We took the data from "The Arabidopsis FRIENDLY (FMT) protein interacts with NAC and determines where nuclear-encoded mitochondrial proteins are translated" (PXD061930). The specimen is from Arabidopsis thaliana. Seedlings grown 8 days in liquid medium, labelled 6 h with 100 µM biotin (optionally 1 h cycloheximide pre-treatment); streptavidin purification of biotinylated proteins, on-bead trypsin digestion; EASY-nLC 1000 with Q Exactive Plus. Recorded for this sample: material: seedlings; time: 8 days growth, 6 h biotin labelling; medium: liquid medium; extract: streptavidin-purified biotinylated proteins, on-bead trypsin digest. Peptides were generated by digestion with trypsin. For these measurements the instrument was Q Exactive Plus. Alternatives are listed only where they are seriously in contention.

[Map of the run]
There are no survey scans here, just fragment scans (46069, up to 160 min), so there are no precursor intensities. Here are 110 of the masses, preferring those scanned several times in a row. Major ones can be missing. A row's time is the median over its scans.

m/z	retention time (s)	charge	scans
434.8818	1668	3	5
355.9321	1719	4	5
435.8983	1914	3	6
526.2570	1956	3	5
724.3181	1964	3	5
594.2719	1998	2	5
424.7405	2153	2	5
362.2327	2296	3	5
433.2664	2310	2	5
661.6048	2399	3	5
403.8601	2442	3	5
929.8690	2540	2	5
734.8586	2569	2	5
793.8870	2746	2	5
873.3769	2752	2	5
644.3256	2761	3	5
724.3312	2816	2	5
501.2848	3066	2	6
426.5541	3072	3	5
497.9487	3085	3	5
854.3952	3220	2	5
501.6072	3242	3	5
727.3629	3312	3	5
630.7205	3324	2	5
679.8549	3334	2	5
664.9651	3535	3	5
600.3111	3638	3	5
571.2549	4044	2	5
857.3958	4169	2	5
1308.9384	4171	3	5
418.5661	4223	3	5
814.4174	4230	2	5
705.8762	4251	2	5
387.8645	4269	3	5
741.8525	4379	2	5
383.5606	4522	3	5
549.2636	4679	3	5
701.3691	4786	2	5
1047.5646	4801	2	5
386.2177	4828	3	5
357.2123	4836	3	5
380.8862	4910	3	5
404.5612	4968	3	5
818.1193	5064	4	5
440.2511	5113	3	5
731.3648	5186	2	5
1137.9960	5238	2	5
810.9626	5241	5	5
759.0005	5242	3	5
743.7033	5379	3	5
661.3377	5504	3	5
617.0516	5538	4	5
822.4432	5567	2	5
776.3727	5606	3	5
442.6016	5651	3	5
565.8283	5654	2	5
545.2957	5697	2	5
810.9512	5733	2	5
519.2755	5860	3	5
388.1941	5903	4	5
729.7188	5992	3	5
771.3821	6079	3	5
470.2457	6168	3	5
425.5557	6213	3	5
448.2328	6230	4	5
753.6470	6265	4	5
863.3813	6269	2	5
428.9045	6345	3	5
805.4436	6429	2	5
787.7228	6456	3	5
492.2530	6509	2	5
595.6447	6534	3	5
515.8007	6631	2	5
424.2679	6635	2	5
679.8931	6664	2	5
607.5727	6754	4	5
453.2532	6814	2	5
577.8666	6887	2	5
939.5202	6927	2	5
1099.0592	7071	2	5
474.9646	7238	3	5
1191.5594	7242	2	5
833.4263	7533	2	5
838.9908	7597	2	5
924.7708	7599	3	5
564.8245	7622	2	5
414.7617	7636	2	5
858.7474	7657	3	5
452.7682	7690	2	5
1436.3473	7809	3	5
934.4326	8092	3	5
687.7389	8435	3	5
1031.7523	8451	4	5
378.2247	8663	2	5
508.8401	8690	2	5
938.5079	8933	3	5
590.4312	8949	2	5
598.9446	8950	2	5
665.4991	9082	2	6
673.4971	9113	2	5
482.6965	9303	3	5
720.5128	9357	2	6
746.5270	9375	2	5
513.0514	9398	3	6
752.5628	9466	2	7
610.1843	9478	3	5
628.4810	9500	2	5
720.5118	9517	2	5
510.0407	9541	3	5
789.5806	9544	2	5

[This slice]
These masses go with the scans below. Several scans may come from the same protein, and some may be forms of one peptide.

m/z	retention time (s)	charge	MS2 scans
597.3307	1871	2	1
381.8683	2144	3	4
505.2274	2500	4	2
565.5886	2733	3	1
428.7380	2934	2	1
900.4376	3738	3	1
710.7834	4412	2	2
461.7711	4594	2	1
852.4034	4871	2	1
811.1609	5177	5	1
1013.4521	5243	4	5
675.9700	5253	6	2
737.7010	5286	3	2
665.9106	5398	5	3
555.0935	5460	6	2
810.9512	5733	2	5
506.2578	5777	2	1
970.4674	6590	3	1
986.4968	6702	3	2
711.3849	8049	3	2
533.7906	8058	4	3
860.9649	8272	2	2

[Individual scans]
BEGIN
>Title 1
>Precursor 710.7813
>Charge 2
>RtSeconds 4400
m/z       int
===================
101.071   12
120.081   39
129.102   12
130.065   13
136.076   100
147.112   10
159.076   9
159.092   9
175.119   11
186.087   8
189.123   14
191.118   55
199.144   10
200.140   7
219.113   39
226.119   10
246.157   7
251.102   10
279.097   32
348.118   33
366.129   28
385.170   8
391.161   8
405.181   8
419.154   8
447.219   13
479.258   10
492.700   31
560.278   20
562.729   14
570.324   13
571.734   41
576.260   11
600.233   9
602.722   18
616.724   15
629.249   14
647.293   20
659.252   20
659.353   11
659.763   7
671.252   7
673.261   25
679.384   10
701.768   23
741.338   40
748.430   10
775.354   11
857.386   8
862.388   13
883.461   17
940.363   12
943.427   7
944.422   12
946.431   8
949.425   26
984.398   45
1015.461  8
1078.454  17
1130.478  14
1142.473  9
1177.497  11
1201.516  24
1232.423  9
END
Match: no peptide assigned

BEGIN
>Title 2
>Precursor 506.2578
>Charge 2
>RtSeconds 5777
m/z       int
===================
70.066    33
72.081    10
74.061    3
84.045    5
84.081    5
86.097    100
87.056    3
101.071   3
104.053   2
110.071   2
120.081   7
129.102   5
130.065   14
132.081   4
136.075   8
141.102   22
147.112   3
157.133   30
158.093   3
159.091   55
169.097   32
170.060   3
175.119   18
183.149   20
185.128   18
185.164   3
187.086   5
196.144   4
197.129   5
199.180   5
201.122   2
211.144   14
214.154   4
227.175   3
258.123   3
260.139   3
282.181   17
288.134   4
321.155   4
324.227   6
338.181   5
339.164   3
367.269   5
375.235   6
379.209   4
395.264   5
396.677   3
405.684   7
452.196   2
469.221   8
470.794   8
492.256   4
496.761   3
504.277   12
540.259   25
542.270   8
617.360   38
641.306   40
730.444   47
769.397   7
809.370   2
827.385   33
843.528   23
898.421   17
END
Match: LAWTAMYR
Chance of being right: 0.99
Next best: none close
Protein: Large ribosomal subunit protein eL24y (RPL24B, P38666)
Peak identities: 86.097: imm(L/I), 159.091: imm(W), 641.306: y5, 827.385: y6, 157.133: a2, 540.259: y4, 175.119: y1, 185.128: b2, 898.421: y7, 136.075: imm(Y), 469.221: y3, 405.684: y6-NH3^2+, 338.181: y2, 321.155: y5^2+, 288.134: int. WT, 258.123: int. AW, 158.093: y1-NH3, 260.139: int. WT-CO, 74.061: imm(T), 809.370: y6-H2O, 452.196: y3-NH3, 104.053: imm(M)
Another precursor seems to contribute: APIIIELSR [z=2] - 169.097: b2, 282.181: b3, 375.235: y3, 395.264: b4, 504.277: y4, 617.360: y5, 730.444: y6, 843.528: y7

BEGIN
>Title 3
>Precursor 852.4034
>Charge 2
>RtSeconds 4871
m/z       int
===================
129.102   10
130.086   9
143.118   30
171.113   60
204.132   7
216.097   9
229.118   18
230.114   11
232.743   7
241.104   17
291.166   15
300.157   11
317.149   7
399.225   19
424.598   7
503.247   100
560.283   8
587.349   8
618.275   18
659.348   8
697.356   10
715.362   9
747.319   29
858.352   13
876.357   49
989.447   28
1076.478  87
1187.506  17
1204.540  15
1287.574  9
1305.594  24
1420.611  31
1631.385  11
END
Match: VALDTQSLEEDPDSGK
Chance of being right: 0.99
Next best: none close
Protein: Tripeptidyl-peptidase 2 (TPP2, F4JVN6)
Peak identities: 503.247: y5, 1076.478: y10, 171.113: b2, 876.357: y8, 1420.611: y13, 143.118: a2, 747.319: y7, 989.447: y9, 1305.594: y12, 399.225: b4, 229.118: int. LD, 618.275: y6, 1187.506: y11-NH3, 291.166: y3, 1204.540: y11, 858.352: y8-H2O, 230.114: int. TQ, 300.157: int. ALD, 129.102: y1-H2O, 697.356: b7-H2O, 216.097: int. QS, 1287.574: y12-H2O, 130.086: y1-NH3, 715.362: b7, 204.132: y2

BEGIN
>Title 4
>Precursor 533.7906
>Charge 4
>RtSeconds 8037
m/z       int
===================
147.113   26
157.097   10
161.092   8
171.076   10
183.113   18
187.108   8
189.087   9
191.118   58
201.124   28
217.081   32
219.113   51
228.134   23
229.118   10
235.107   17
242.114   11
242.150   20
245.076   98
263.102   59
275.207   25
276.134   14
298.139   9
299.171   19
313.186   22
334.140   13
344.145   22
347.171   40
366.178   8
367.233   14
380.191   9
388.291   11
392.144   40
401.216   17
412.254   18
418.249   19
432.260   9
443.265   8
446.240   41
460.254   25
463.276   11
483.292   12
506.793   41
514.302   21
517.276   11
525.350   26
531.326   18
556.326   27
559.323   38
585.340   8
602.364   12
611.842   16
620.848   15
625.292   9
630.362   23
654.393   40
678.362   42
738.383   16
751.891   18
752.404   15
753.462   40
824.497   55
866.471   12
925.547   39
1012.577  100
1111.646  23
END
Match: FAVGALAFDEVSTAVEHLKK
Chance of being right: 0.99
Next best: none close
Protein: Protein HOMOLOG OF MAMMALIAN LYST-INTERACTING PROTEIN 5 (LIP5, Q9SZ15)
Peak identities: 1012.577: y9, 245.076: int. DE, 263.102: int. FD, 191.118: a2, 824.497: y7, 219.113: b2, 678.362: y12^2+, 446.240: b5, 506.793: y9^2+, 654.393: y5, 753.462: y6, 392.144: int. FDE, 925.547: y8, 559.323: b6, 217.081: int. DE-CO, 201.124: int. EV-CO, 556.326: y10^2+, 525.350: y4, 147.113: y1, 275.207: y2, 1111.646: y10, 228.134: int. AVG, 630.362: b7, 313.186: int. GALA, 344.145: int. DEV, 242.150: int. GAL, 299.171: int. AVGA, 531.326: a6, 751.891: y13^2+, 235.107: int. FD-CO, 611.842: y11-H2O^2+, 620.848: y11^2+, 334.140: int. AFD, 602.364: a7, 388.291: y3, 463.276: y8^2+, 157.097: int. VG, 229.118: int. EV, 171.076: int. ST-H2O, 189.087: int. ST, 380.191: int. EHL, 366.178: int. VEH, 161.092: int. ST-CO, 187.108: int. VS

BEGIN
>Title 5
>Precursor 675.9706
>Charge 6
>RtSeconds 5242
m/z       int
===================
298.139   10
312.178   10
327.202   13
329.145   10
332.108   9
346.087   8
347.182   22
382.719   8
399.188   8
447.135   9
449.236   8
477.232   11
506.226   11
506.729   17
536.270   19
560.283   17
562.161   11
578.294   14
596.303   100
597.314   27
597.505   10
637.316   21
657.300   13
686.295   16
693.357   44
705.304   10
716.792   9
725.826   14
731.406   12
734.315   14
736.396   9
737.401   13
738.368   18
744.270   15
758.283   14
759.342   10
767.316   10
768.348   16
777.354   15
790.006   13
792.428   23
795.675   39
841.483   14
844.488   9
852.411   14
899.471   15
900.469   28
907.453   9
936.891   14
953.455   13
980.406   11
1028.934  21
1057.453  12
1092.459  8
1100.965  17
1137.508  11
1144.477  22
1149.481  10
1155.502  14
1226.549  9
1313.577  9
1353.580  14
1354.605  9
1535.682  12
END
Match: KPTPGDPVDDDTDLSIPSSGPSGSYDHSASDTNTTSHHR
Chance of being right: 0.99
Next best: none close
Protein: Protein HOMOLOG OF MAMMALIAN LYST-INTERACTING PROTEIN 5 (LIP5, Q9SZ15)
Peak identities: 596.303: b6, 693.357: b7, 795.675: y23^3+, 792.428: b8, 347.182: b7^2+, 1144.477: y22^2+, 637.316: y5, 1028.934: y19^2+, 536.270: y4, 738.368: y6, 1100.965: y21^2+, 768.348: b15-H2O^2+, 686.295: y19^3+, 777.354: b15^2+, 1353.580: b13, 936.891: y17^2+, 1155.502: y10, 725.826: y13^2+, 734.315: y21^3+, 578.294: b6-H2O, 852.411: y7, 657.300: y12^2+, 327.202: b3, 953.455: y8, 1057.453: y20^2+, 1535.682: b15-H2O, 477.232: y8^2+, 980.406: y18^2+, 1137.508: b11, 329.145: int. PSSG, 705.304: y20^3+, 312.178: y2, 907.453: b9, 332.108: int. DDT, 1226.549: y11, 447.135: int. DDDT, 1313.577: y12, 1092.459: y21-NH3^2+, 346.087: int. DDD, 449.236: y3

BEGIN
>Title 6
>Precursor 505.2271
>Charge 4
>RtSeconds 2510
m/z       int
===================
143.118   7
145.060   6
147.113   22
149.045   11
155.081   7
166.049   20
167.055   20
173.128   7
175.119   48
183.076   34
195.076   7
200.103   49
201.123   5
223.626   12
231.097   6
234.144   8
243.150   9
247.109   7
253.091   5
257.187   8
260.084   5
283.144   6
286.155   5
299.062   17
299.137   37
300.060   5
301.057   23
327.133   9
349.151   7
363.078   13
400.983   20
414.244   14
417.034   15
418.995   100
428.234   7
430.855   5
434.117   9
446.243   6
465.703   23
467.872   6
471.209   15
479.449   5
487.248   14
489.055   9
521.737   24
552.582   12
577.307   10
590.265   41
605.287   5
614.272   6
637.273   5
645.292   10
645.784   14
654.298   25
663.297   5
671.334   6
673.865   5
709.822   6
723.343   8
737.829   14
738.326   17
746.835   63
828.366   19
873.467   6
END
Match: AQYYGQQHTGGEHDRDR
Chance of being right: 0.99
Next best: none close
Protein: Oleosin 18.5 kDa (At4g25140, P29525)
Peak identities: 746.835: y13^2+, 200.103: b2, 175.119: y1, 590.265: y10^2+, 299.137: int. YY-CO, 183.076: b2-NH3, 654.298: y11^2+, 521.737: y9^2+, 828.366: y14^2+, 738.326: y13-NH3^2+, 471.209: y8^2+, 645.784: y11-NH3^2+, 737.829: y13-H2O^2+, 223.626: y3^2+, 552.582: y14^3+, 645.292: y11-H2O^2+, 327.133: int. YY, 349.151: int. YGQ, 428.234: y3-H2O, 446.243: y3, 709.822: y12-NH3^2+, 253.091: int. HD

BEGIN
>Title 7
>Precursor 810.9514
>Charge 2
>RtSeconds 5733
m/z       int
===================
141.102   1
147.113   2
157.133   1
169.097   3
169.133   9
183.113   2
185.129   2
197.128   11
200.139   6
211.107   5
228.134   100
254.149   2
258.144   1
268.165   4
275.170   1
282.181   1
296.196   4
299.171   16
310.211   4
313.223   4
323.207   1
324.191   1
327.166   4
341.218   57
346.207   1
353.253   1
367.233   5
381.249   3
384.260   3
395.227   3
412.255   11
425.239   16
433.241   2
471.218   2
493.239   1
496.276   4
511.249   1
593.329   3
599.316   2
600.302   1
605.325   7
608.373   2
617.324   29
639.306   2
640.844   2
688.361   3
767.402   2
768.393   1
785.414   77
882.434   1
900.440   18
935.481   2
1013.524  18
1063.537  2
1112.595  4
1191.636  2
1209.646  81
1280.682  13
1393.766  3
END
Match: INIAPVLDPAPSSAQK
Chance of being right: 0.99
Next best: none close
Protein: Protein HOMOLOG OF MAMMALIAN LYST-INTERACTING PROTEIN 5 (LIP5, Q9SZ15)
Peak identities: 228.134: b2, 1209.646: y12, 785.414: y8, 341.218: b3, 617.324: y6, 900.440: y9, 1013.524: y10, 299.171: int. NIA, 425.239: int. PVLD, 1280.682: y13, 197.128: int. PV, 412.255: b4, 169.133: int. PV-CO, 605.325: y12^2+, 200.139: a2, 211.107: b2-NH3, 310.211: int. PVL, 1112.595: y11, 313.223: a3, 268.165: int. APV, 593.329: int. PVLDPA, 688.361: y7, 395.227: b4-NH3, 169.097: int. AP, 384.260: a4, 1393.766: y14, 381.249: int. IAPV, 767.402: y8-H2O, 608.373: b6, 1191.636: y12-H2O, 433.241: y4, 640.844: y13^2+, 185.129: int. IA, 599.316: y6-H2O, 147.113: y1, 471.218: int. PSSAQ, 511.249: int. PAPSSA, 275.170: y2, 346.207: y3, 882.434: y9-H2O, 600.302: y6-NH3, 768.393: y8-NH3, 141.102: int. AP-CO, 157.133: int. IA-CO, 258.144: y2-NH3, 323.207: b3-H2O, 324.191: b3-NH3, 282.181: int. IAP

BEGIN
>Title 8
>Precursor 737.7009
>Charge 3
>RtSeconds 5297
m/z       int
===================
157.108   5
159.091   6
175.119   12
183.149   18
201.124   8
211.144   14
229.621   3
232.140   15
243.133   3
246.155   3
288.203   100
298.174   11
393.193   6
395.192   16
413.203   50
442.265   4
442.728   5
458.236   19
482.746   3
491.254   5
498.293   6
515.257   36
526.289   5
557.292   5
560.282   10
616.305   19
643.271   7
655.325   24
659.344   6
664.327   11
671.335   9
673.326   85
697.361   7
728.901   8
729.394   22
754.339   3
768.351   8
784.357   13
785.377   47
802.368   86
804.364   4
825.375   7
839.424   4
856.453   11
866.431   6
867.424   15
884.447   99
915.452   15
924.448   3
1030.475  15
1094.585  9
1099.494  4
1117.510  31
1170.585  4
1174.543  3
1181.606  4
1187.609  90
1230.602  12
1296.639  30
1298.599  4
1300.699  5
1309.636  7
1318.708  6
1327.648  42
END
Match: KLAEDNNVPLSDIEGTGPEGR
Chance of being right: 0.99
Next best: none close
Protein: Dihydrolipoyllysine-residue acetyltransferase component 3 of pyruvate dehydrogenase complex, mitochondrial (At1g54220, Q5M729)
Peak identities: 884.447: b8, 802.368: y8, 673.326: y7, 413.203: int. PLSD, 785.377: b7, 1327.648: y13, 515.257: y5, 1117.510: y11, 1296.639: b12, 655.325: int. PLSDIE, 458.236: y4, 616.305: y6, 183.149: int. PL-CO, 1030.475: y10, 867.424: b8-NH3, 915.452: y9, 232.140: y2, 211.144: int. PL, 784.357: y8-H2O, 1230.602: y12, 175.119: y1, 664.327: y13^2+, 298.174: int. PLS, 856.453: a8, 1094.585: b10, 671.335: b6, 201.124: int. LS, 768.351: b7-NH3, 1309.636: y13-H2O, 393.193: b7^2+, 866.431: b8-H2O, 526.289: int. PLSDI, 442.728: b8^2+, 491.254: b9^2+, 557.292: b5, 157.108: y1-H2O, 1099.494: y11-H2O, 442.265: b4, 1181.606: b11, 243.133: int. IE, 229.621: y4^2+

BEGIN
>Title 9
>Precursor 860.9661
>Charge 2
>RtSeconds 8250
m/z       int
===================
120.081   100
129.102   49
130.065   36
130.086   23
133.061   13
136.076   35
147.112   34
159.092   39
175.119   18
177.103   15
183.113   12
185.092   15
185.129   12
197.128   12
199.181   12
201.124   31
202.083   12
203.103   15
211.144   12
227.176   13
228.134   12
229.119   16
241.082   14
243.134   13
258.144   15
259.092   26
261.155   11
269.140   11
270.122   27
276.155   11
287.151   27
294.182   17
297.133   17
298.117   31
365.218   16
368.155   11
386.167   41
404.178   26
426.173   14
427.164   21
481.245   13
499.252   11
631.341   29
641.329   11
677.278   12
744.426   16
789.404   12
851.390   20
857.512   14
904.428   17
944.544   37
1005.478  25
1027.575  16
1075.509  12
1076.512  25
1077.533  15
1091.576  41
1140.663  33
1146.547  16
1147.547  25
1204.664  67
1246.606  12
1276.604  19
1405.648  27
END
Match: TTNSILM(+15.99)SLINQLEK
Chance of being right: 0.90
Next best: none close
Protein: Protein HOMOLOG OF MAMMALIAN LYST-INTERACTING PROTEIN 5 (LIP5, Q9SZ15)
Peak identities: 1204.664: y10, 129.102: y1-H2O, 386.167: b4-H2O, 1091.576: y9, 944.544: y8, 147.112: y1, 1140.663: y10-CH4SO, 631.341: y5, 404.178: b4, 130.086: y1-NH3, 744.426: y6, 1027.575: y9-CH4SO, 203.103: b2, 258.144: y2-H2O, 185.092: b2-H2O, 857.512: y7, 499.252: b5-H2O, 276.155: y2

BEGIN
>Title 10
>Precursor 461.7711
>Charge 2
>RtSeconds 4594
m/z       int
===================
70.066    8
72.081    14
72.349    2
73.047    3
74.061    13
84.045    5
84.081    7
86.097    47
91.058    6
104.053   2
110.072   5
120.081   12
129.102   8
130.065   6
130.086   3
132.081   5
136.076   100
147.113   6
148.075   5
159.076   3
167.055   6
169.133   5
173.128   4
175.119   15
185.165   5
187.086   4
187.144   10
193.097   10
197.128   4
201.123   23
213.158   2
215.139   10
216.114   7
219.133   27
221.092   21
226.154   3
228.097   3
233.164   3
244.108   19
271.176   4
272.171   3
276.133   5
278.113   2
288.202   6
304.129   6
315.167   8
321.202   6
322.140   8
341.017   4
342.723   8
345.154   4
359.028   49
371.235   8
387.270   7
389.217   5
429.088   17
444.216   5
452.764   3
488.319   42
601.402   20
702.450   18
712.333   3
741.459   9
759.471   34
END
Match: YGTLTVLR
Chance of being right: 0.99
Next best: none close
Protein: Tripeptidyl-peptidase 2 (TPP2, F4JVN6)
Peak identities: 136.076: imm(Y), 86.097: imm(L/I), 488.319: y4, 759.471: y7, 201.123: int. TV, 221.092: b2, 601.402: y5, 702.450: y6, 175.119: y1, 72.081: imm(V), 74.061: imm(T), 187.144: int. TL-CO, 193.097: a2, 215.139: int. TL, 741.459: y7-H2O, 371.235: y7-H2O^2+, 342.723: y6-H2O^2+, 322.140: b3, 387.270: y3, 304.129: b3-H2O, 288.202: y2, 185.165: int. VL-CO, 173.128: int. TV-CO, 271.176: y2-NH3, 197.128: int. TL-H2O, 159.076: int. GT, 452.764: parent-H2O^2+, 213.158: int. VL

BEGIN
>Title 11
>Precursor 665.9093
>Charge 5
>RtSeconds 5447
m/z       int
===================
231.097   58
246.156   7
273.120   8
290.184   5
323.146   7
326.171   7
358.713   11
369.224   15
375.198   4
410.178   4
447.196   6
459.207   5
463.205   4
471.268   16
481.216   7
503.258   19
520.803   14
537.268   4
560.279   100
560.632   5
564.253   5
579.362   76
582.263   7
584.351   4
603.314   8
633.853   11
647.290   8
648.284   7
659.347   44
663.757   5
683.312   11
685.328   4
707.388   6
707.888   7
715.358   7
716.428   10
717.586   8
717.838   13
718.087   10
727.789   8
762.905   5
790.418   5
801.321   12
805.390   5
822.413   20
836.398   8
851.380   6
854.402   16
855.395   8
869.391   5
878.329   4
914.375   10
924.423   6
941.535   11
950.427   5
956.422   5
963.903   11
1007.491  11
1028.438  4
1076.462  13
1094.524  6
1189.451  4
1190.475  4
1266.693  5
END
Match: TELDPPHDSNDDSSHHQFPEVPQHPLPPR
Chance of being right: 0.90
Next best: none close
Protein: Protein HOMOLOG OF MAMMALIAN LYST-INTERACTING PROTEIN 5 (LIP5, Q9SZ15)
Peak identities: 579.362: y5, 231.097: b2, 471.268: y8^2+, 369.224: y3, 520.803: y9^2+, 941.535: y8, 633.853: y11^2+, 358.713: y6^2+, 707.888: y12^2+ iso1, 326.171: b3-H2O, 707.388: y12^2+, 447.196: int. DPPH, 290.184: y5^2+, 1266.693: y11, 459.207: b4, 762.905: y13-NH3^2+

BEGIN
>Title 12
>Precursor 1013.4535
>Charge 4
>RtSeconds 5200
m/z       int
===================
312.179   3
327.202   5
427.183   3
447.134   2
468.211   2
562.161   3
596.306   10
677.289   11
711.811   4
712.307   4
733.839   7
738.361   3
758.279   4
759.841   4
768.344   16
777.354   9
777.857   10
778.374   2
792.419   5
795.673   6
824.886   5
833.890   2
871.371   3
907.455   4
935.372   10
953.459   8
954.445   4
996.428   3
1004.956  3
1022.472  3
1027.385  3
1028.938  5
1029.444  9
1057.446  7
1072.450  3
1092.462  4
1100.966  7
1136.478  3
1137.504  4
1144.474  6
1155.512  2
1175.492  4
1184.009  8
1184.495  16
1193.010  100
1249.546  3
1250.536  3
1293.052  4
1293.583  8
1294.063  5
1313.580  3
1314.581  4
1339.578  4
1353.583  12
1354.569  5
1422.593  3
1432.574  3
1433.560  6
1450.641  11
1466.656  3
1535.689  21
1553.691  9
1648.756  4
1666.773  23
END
Same neutral mass as scan 5, at another charge. Shared peaks include scan 5's y8, y10, y12, y19^2+, y20^2+, y21^2+, y22^2+ and y23^3+.
Match: KPTPGDPVDDDTDLSIPSSGPSGSYDHSASDTNTTSHHR
Chance of being right: 0.99
Next best: none close
Protein: Protein HOMOLOG OF MAMMALIAN LYST-INTERACTING PROTEIN 5 (LIP5, Q9SZ15)
Peak identities: 1193.010: y23^2+, 1666.773: b16, 1535.689: b15-H2O, 1184.495: y23-NH3^2+, 768.344: b15-H2O^2+, 1353.583: b13, 1450.641: y13, 677.289: b13^2+, 596.306: b6, 777.857: b15^2+ iso1, 1553.691: b15, 1029.444: y19^2+ iso1, 777.354: b15^2+, 953.459: y8, 1184.009: y23-H2O^2+, 733.839: b14^2+, 1100.966: y21^2+, 1057.446: y20^2+, 795.673: y23^3+, 1144.474: y22^2+, 824.886: b16-H2O^2+, 792.419: b8, 327.202: b3, 1028.938: y19^2+, 1137.504: b11, 1293.052: y25^2+, 1314.581: y12 iso1, 1092.462: y21-NH3^2+, 907.455: b9, 1648.756: b16-H2O, 312.179: y2, 1313.580: y12, 1249.546: y24^2+, 1466.656: b14, 427.183: int. DPVD, 738.361: y6, 1022.472: b10, 1155.512: y10, 468.211: int. PTPGD, 447.134: int. DDDT, 833.890: b16^2+

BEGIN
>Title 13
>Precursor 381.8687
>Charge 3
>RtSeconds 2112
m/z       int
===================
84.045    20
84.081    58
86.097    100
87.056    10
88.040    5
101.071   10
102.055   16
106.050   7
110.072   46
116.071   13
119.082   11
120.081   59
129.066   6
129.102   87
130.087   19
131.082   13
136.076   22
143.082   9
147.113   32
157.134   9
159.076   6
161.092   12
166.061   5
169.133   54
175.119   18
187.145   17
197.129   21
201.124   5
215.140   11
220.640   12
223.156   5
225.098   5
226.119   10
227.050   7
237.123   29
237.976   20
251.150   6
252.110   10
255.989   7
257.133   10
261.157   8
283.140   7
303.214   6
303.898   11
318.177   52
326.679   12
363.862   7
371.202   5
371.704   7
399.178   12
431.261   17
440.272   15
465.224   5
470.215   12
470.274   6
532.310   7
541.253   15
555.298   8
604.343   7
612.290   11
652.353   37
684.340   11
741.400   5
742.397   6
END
Match: FNHAAATIGNK
Chance of being right: 0.99
Next best: none close
Protein: RanGAP1 interacting protein (Q8L869)
Peak identities: 86.097: imm(L/I), 129.102: y1-H2O, 120.081: imm(F), 84.081: imm(K-NH3), 318.177: y3, 110.072: imm(H), 147.113: y1, 130.087: y1-NH3, 431.261: y4, 541.253: b5, 131.082: y2^2+, 470.215: b4, 399.178: b3, 612.290: b6, 87.056: imm(N), 261.157: y2, 532.310: y5

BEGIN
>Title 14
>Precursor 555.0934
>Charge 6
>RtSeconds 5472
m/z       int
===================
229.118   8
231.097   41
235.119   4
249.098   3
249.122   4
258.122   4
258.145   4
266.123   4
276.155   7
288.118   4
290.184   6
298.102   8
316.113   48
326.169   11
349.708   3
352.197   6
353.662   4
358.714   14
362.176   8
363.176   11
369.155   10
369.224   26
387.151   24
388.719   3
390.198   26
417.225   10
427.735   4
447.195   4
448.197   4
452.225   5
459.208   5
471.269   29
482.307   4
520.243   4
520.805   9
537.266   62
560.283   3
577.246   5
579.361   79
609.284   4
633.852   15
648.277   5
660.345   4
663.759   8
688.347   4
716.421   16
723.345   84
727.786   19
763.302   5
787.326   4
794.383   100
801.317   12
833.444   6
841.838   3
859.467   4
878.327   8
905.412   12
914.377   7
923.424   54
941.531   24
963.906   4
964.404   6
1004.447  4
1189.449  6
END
Same neutral mass as scan 11, at another charge and at about the same time. Recurring here: that scan's y3, y5, y5^2+, y6^2+, y8, y8^2+, y9^2+ and y11^2+.
Match: TELDPPHDSNDDSSHHQFPEVPQHPLPPR
Chance of being right: 0.90
Next best: none close
Protein: Protein HOMOLOG OF MAMMALIAN LYST-INTERACTING PROTEIN 5 (LIP5, Q9SZ15)
Peak identities: 579.361: y5, 231.097: b2, 471.269: y8^2+, 369.224: y3, 941.531: y8, 716.421: y6, 633.852: y11^2+, 358.714: y6^2+, 363.176: int. PQH, 326.169: b3-H2O, 520.805: y9^2+, 352.197: y3-NH3, 290.184: y5^2+, 459.208: b4, 648.277: int. PPHDSN, 482.307: y4

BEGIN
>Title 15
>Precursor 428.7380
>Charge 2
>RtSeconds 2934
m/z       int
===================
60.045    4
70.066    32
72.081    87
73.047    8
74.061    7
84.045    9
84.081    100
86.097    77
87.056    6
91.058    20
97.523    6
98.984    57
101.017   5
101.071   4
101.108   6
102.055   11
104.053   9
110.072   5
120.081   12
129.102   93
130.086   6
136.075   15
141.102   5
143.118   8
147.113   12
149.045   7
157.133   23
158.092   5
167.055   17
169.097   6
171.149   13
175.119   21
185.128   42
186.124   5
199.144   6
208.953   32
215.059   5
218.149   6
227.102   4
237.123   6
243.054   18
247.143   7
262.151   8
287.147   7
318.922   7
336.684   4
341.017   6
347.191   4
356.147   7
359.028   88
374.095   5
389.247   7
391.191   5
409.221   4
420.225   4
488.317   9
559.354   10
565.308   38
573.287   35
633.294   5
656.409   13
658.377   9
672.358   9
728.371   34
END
Match: KYGVFSR
Chance of being right: 0.99
Next best: none close
Protein: Tripeptidyl-peptidase 2 (TPP2, F4JVN6)
Peak identities: 84.081: imm(K-NH3), 72.081: imm(V), 565.308: y5, 728.371: y6, 175.119: y1, 136.075: imm(Y), 120.081: imm(F), 262.151: y2, 101.108: a1, 158.092: y1-NH3, 409.221: y3, 60.045: imm(S), 420.225: parent-NH3^2+

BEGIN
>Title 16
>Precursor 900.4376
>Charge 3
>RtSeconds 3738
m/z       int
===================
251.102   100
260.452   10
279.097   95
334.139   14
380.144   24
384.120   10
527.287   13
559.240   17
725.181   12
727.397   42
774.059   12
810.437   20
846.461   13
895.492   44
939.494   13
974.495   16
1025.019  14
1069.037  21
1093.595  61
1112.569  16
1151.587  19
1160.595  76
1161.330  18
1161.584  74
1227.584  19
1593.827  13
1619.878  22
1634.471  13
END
Match: DYTPSSTADAAPTKAEPTPAPPKEEK
Chance of being right: 0.90
Next best: none close
Protein: Dihydrolipoyllysine-residue acetyltransferase component 3 of pyruvate dehydrogenase complex, mitochondrial (At1g54220, Q5M729)
Peak identities: 251.102: a2, 279.097: b2, 1160.595: y23^2+, 1093.595: y10, 895.492: y8, 727.397: y6, 380.144: b3, 1619.878: y15, 810.437: y15^2+, 1151.587: y23-H2O^2+, 559.240: int. PSSTAD, 974.495: y19^2+, 1025.019: y20^2+, 774.059: y23^3+

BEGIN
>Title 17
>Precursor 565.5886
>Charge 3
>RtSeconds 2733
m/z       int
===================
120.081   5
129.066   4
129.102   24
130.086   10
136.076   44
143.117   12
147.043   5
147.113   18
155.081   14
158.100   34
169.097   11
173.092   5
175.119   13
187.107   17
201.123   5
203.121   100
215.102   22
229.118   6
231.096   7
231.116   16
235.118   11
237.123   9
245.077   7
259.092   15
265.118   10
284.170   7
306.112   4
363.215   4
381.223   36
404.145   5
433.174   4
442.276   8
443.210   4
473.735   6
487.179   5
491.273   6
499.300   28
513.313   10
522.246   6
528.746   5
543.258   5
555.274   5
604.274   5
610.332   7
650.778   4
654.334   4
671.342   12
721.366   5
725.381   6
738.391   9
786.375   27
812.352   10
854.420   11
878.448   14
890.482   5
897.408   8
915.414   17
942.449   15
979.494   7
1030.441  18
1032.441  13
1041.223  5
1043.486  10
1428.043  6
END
Match: MVEEYTGM(+15.99)QTQPHK
Chance of being right: 0.99
Next best: none close
Protein: 2-isopropylmalate synthase 1, chloroplastic (IPMS1, Q9LPR4) (or a close relative)
Peak identities: 203.121: a2, 136.076: imm(Y), 381.223: y3, 129.102: y1-H2O, 147.113: y1, 231.116: b2, 942.449: y8, 878.448: y8-CH4SO, 130.086: y1-NH3, 1043.486: y9, 738.391: y6, 979.494: y9-CH4SO, 610.332: y5, 284.170: y2, 522.246: y9^2+, 491.273: y4-H2O, 721.366: y6-NH3, 306.112: int. TGM(+15.99), 443.210: y7^2+, 363.215: y3-H2O

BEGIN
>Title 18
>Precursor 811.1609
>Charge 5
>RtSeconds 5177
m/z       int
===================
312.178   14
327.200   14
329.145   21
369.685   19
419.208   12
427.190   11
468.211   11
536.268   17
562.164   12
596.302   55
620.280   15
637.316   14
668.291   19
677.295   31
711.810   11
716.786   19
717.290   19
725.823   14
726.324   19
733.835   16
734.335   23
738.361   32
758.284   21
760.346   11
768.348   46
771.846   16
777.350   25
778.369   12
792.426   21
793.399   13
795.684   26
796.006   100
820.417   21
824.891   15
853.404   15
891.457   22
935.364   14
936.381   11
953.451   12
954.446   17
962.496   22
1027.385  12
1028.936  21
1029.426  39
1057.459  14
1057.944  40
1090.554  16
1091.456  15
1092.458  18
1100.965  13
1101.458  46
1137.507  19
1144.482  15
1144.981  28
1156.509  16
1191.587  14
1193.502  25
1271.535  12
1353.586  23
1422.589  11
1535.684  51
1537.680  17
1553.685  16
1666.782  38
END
Against scan 12, the neutral mass is about 0.98 Da heavier. The peaks in common include that scan's b13, b13^2+, b14^2+, b15, b15^2+, b16, y2 and y6. Shifted by that mass, divided by the ion's charge: scan 12's y8 to 954.446, y10 to 1156.509, y19^2+ to 1029.426, y20^2+ to 1057.944, y21^2+ to 1101.458.
Match: KPTPGDPVDDDTDLSIPSSGPSGSYDHSASDTN(+0.98)TTSHHR
Chance of being right: 0.95
Next best: none close
Protein: Protein HOMOLOG OF MAMMALIAN LYST-INTERACTING PROTEIN 5 (LIP5, Q9SZ15)
Peak identities: 796.006: y23^3+, 596.302: b6, 1535.684: b15-H2O, 1101.458: y21^2+, 768.348: b15-H2O^2+, 1057.944: y20^2+, 1029.426: y19^2+, 1666.782: b16, 738.361: y6, 677.295: b13^2+, 1144.981: y22^2+, 1193.502: y23^2+, 777.350: b15^2+, 734.335: b14^2+ iso1, 1353.586: b13, 792.426: b8, 329.145: int. PSSG, 1137.507: b11, 668.291: b13-H2O^2+, 726.324: y13^2+, 369.685: y6^2+, 1092.458: y21-H2O^2+, 954.446: y8, 536.268: y4, 1553.685: b15, 1156.509: y10, 733.835: b14^2+, 824.891: b16-H2O^2+, 620.280: y5-NH3, 853.404: y7, 327.200: b3, 637.316: y5, 312.178: y2, 468.211: int. PTPGD

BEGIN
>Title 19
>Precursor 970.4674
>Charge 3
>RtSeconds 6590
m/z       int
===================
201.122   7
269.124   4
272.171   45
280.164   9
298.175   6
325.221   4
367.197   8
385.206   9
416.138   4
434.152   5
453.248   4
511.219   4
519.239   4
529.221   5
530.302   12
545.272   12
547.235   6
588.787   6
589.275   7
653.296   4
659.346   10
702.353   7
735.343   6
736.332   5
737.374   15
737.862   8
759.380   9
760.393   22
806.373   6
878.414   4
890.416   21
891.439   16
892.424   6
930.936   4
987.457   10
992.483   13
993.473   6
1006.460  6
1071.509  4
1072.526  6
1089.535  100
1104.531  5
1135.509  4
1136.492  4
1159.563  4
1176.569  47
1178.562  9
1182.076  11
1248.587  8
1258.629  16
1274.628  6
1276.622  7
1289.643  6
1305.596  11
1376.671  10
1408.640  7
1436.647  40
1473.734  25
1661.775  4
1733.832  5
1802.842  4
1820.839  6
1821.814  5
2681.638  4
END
Match: SSGSDLPPHQEIGMPSLSPTMTEGNIAR
Chance of being right: 0.99
Next best: none close
Protein: Dihydrolipoyllysine-residue acetyltransferase component 3 of pyruvate dehydrogenase complex, mitochondrial (At1g54220, Q5M729)
Peak identities: 1089.535: y10, 1176.569: y11, 1436.647: b14, 1473.734: y14, 760.393: y7, 891.439: y8, 737.374: y14^2+, 992.483: y9, 530.302: y5, 545.272: y10^2+, 1305.596: b13, 1182.076: y22^2+, 659.346: y6, 1376.671: y13, 385.206: int. PSLS, 280.164: int. PSL-H2O, 1248.587: b12, 702.353: int. PPHQEI, 201.122: int. SL, 589.275: int. PPHQE, 1006.460: b10, 1820.839: b18, 547.235: b6, 1289.643: y12, 298.175: int. PSL, 588.787: y11^2+, 434.152: b5, 1733.832: b17, 529.221: b6-H2O, 1802.842: b18-H2O, 416.138: b5-H2O, 1135.509: b11, 519.239: a6

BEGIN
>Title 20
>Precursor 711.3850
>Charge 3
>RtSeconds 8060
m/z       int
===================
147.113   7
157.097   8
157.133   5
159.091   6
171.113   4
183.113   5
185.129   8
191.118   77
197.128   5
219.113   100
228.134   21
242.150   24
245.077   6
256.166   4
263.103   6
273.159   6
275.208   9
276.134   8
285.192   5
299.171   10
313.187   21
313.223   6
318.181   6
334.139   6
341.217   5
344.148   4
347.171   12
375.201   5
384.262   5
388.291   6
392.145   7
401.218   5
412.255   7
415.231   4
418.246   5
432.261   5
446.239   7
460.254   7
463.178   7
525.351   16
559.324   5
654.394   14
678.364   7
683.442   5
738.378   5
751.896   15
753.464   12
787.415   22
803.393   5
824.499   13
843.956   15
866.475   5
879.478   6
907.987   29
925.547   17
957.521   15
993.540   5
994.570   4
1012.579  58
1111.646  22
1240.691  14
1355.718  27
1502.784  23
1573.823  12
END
The same neutral mass as scan 4, in a different charge state and at about the same time. The peaks in common include scan 4's y5, y6, y7, y8, y9, y10, y12^2+ and y13^2+.
Match: FAVGALAFDEVSTAVEHLKK
Chance of being right: 0.99
Next best: none close
Protein: Protein HOMOLOG OF MAMMALIAN LYST-INTERACTING PROTEIN 5 (LIP5, Q9SZ15)
Peak identities: 219.113: b2, 191.118: a2, 1012.579: y9, 907.987: y17^2+, 1355.718: y12, 242.150: int. GAL, 1502.784: y13, 787.415: y14^2+, 1111.646: y10, 313.187: int. GALA, 228.134: int. AVG, 925.547: y8, 525.351: y4, 843.956: y15^2+, 751.896: y13^2+, 957.521: y18^2+, 1240.691: y11, 654.394: y5, 824.499: y7, 1573.823: y14, 753.464: y6, 299.171: int. AVGA, 275.208: y2, 157.097: int. VG, 185.129: int. AL, 678.364: y12^2+, 392.145: int. FDE, 147.113: y1, 446.239: b5, 318.181: b3, 388.291: y3, 334.139: int. AFD, 245.077: int. DE, 263.103: int. FD, 879.478: y16^2+, 559.324: b6, 341.217: int. VGAL, 157.133: int. AL-CO, 375.201: b4, 418.246: a5, 994.570: y9-H2O, 171.113: int. AV, 256.166: int. ALA, 344.148: int. DEV

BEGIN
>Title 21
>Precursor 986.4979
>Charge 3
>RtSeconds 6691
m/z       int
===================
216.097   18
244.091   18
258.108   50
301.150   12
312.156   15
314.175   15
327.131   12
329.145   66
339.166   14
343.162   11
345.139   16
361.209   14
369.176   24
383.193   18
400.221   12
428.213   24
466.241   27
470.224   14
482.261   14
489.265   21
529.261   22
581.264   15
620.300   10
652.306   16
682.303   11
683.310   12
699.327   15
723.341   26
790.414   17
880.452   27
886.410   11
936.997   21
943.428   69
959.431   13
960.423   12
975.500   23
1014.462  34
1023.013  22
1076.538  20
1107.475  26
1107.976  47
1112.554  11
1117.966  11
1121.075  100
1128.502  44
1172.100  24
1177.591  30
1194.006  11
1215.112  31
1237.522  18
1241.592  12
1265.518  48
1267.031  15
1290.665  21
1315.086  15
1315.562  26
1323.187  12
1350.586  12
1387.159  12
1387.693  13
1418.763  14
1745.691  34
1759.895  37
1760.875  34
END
Match: ALENTSTPVGDLPEDKLTTGQGLMQVDK
Chance of being right: 0.99
Next best: none close
Protein: Tripeptidyl-peptidase 2 (TPP2, F4JVN6)
Peak identities: 1121.075: y21^2+, 1759.895: y16, 1215.112: y23^2+, 1177.591: y11, 880.452: y16^2+, 428.213: b4, 369.176: int. PVGD, 975.500: y9, 529.261: b5, 1023.013: y19^2+, 936.997: y17^2+, 489.265: y4, 1290.665: y12, 1076.538: y10, 383.193: int. GDLP, 790.414: y7, 345.139: int. ENT, 699.327: b7-H2O, 314.175: b3, 470.224: int. PEDK, 482.261: int. PVGDL, 361.209: y3, 1418.763: y13, 1387.159: y26^2+, 327.131: int. ENT-H2O, 400.221: a4, 343.162: int. QVD, 1112.554: y21-NH3^2+, 620.300: y5

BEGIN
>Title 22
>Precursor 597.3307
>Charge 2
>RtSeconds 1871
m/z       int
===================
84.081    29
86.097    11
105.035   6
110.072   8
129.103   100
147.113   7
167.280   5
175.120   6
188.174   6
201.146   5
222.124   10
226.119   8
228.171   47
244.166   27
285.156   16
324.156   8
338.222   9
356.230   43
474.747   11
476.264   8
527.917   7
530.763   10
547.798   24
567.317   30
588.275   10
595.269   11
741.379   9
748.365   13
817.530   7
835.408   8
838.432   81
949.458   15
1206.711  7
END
Match: VKQPSSPPEPK
Chance of being right: 0.99
Next best: none close
Protein: Dihydrolipoyllysine-residue acetyltransferase component 3 of pyruvate dehydrogenase complex, mitochondrial (At1g54220, Q5M729)
Peak identities: 129.103: y1-H2O, 838.432: y8, 228.171: b2, 356.230: b3, 567.317: y5, 84.081: imm(K-NH3), 244.166: y2, 547.798: y10^2+, 949.458: y9-NH3, 595.269: int. PSSPPE, 474.747: y9-H2O^2+, 741.379: y7, 338.222: b3-H2O, 226.119: int. QP, 324.156: int. PPE, 147.113: y1

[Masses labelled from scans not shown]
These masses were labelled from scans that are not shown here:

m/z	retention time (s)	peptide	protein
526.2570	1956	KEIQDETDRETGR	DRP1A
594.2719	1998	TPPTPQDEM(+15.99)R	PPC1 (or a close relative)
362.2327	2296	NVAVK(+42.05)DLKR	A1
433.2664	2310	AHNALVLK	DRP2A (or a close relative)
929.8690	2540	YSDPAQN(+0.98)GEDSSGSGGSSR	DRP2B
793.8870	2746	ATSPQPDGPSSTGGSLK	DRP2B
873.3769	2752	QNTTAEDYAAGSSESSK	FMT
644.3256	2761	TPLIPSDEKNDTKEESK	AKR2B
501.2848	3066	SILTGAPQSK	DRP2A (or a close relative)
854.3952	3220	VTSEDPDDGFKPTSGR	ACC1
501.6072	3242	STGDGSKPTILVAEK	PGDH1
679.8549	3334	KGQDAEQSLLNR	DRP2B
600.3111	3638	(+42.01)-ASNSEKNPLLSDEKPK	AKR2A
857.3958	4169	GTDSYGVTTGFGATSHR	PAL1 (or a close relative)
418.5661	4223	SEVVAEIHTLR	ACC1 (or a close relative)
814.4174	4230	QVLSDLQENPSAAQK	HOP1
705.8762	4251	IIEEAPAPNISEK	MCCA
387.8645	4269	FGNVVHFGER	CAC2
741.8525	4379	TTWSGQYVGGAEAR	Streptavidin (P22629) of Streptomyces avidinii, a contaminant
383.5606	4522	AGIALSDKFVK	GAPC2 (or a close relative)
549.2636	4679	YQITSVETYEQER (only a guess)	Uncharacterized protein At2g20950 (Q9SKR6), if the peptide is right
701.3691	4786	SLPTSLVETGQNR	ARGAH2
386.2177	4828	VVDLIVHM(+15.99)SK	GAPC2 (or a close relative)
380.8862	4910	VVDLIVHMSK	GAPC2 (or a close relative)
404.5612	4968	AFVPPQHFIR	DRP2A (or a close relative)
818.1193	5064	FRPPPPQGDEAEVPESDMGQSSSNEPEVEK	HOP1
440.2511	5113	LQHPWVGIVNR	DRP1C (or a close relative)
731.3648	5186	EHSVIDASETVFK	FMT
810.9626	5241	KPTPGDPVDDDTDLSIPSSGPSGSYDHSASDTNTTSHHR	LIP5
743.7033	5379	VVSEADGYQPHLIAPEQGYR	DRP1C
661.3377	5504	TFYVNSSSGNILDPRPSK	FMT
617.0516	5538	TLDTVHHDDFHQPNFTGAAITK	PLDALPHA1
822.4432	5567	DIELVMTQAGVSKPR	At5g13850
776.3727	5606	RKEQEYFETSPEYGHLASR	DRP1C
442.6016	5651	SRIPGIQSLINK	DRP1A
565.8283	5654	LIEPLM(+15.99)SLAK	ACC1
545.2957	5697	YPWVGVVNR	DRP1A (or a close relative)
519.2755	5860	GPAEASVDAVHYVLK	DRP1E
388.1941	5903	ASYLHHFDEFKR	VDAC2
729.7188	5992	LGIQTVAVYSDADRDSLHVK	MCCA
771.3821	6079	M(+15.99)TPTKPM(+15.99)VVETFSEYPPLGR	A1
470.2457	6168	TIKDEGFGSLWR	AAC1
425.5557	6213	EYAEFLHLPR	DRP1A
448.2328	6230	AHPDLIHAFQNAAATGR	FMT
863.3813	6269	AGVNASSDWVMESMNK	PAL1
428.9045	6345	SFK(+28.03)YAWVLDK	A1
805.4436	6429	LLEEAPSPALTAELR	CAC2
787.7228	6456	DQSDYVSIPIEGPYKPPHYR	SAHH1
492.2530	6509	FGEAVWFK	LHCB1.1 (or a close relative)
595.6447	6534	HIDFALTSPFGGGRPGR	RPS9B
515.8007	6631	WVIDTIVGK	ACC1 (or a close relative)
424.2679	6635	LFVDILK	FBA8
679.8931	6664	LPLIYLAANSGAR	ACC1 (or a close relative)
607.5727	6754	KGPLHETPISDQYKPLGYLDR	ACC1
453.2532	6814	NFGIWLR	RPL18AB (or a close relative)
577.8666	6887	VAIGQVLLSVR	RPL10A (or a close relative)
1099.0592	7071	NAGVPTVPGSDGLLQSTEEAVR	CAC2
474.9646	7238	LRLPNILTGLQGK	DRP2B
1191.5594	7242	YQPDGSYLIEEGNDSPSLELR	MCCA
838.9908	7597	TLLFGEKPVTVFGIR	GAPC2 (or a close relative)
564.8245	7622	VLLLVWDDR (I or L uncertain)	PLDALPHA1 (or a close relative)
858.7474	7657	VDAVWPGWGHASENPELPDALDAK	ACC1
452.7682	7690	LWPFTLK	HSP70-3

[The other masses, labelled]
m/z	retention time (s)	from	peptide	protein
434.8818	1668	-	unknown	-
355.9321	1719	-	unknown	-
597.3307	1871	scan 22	VKQPSSPPEPK	At1g54220
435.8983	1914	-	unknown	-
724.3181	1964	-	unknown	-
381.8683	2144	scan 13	FNHAAATIGNK	RanGAP1 interacting protein (Q8L869)
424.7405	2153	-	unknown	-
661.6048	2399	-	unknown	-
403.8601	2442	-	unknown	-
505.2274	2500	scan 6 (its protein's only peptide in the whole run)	AQYYGQQHTGGEHDRDR	At4g25140 (rests on one peptide)
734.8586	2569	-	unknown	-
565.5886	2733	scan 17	MVEEYTGM(+15.99)QTQPHK	IPMS1 (or a close relative)
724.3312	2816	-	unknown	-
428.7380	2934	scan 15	KYGVFSR	TPP2
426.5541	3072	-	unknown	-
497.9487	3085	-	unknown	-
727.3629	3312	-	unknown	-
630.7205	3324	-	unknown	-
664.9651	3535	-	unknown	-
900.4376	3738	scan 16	DYTPSSTADAAPTKAEPTPAPPKEEK	At1g54220
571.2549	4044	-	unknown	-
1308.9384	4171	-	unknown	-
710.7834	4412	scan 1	unknown	-
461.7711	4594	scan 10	YGTLTVLR	TPP2
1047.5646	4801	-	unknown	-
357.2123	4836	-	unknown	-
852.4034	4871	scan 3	VALDTQSLEEDPDSGK	TPP2
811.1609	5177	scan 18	KPTPGDPVDDDTDLSIPSSGPSGSYDHSASDTN(+0.98)TTSHHR	LIP5
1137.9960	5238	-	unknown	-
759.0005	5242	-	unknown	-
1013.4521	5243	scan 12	KPTPGDPVDDDTDLSIPSSGPSGSYDHSASDTNTTSHHR	LIP5
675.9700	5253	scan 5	KPTPGDPVDDDTDLSIPSSGPSGSYDHSASDTNTTSHHR	LIP5
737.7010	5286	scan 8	KLAEDNNVPLSDIEGTGPEGR	At1g54220
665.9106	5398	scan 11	TELDPPHDSNDDSSHHQFPEVPQHPLPPR	LIP5
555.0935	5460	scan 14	TELDPPHDSNDDSSHHQFPEVPQHPLPPR	LIP5
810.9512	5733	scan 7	INIAPVLDPAPSSAQK	LIP5
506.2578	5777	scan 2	LAWTAMYR	RPL24B
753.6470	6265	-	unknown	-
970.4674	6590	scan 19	SSGSDLPPHQEIGMPSLSPTMTEGNIAR	At1g54220
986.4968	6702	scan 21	ALENTSTPVGDLPEDKLTTGQGLMQVDK	TPP2
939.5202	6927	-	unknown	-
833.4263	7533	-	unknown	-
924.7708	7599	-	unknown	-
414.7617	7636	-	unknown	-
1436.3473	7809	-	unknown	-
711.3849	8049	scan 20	FAVGALAFDEVSTAVEHLKK	LIP5
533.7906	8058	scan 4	FAVGALAFDEVSTAVEHLKK	LIP5
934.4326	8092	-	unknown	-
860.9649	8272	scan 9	TTNSILM(+15.99)SLINQLEK	LIP5
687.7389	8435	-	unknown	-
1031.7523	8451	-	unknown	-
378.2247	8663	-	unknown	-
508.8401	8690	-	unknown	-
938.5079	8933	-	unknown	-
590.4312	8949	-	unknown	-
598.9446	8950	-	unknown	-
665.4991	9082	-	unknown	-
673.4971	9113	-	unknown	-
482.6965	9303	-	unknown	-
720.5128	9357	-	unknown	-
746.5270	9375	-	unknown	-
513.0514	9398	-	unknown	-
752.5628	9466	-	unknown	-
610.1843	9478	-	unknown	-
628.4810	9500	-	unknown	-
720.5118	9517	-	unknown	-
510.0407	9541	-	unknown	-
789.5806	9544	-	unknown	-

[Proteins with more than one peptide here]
- Scans 3, 10, 15 and 21: 4 peptides of Tripeptidyl-peptidase 2 (TPP2, F4JVN6). These scans cover residues 310-325, 340-346, 590-617 and 1309-1316 of its 1380 residues.
- Scans 4, 5, 7, 9, 11, 12, 14, 18 and 20: 5 peptides of Protein HOMOLOG OF MAMMALIAN LYST-INTERACTING PROTEIN 5 (LIP5, Q9SZ15). These scans cover residues 51-65, 151-218, 350-365 and 388-407 of its 421 residues.
- Scans 8, 16, 19 and 22: 4 peptides of Dihydrolipoyllysine-residue acetyltransferase component 3 of pyruvate dehydrogenase complex, mitochondrial (At1g54220, Q5M729). These scans cover residues 103-130, 198-234 and 255-275 of its 539 residues.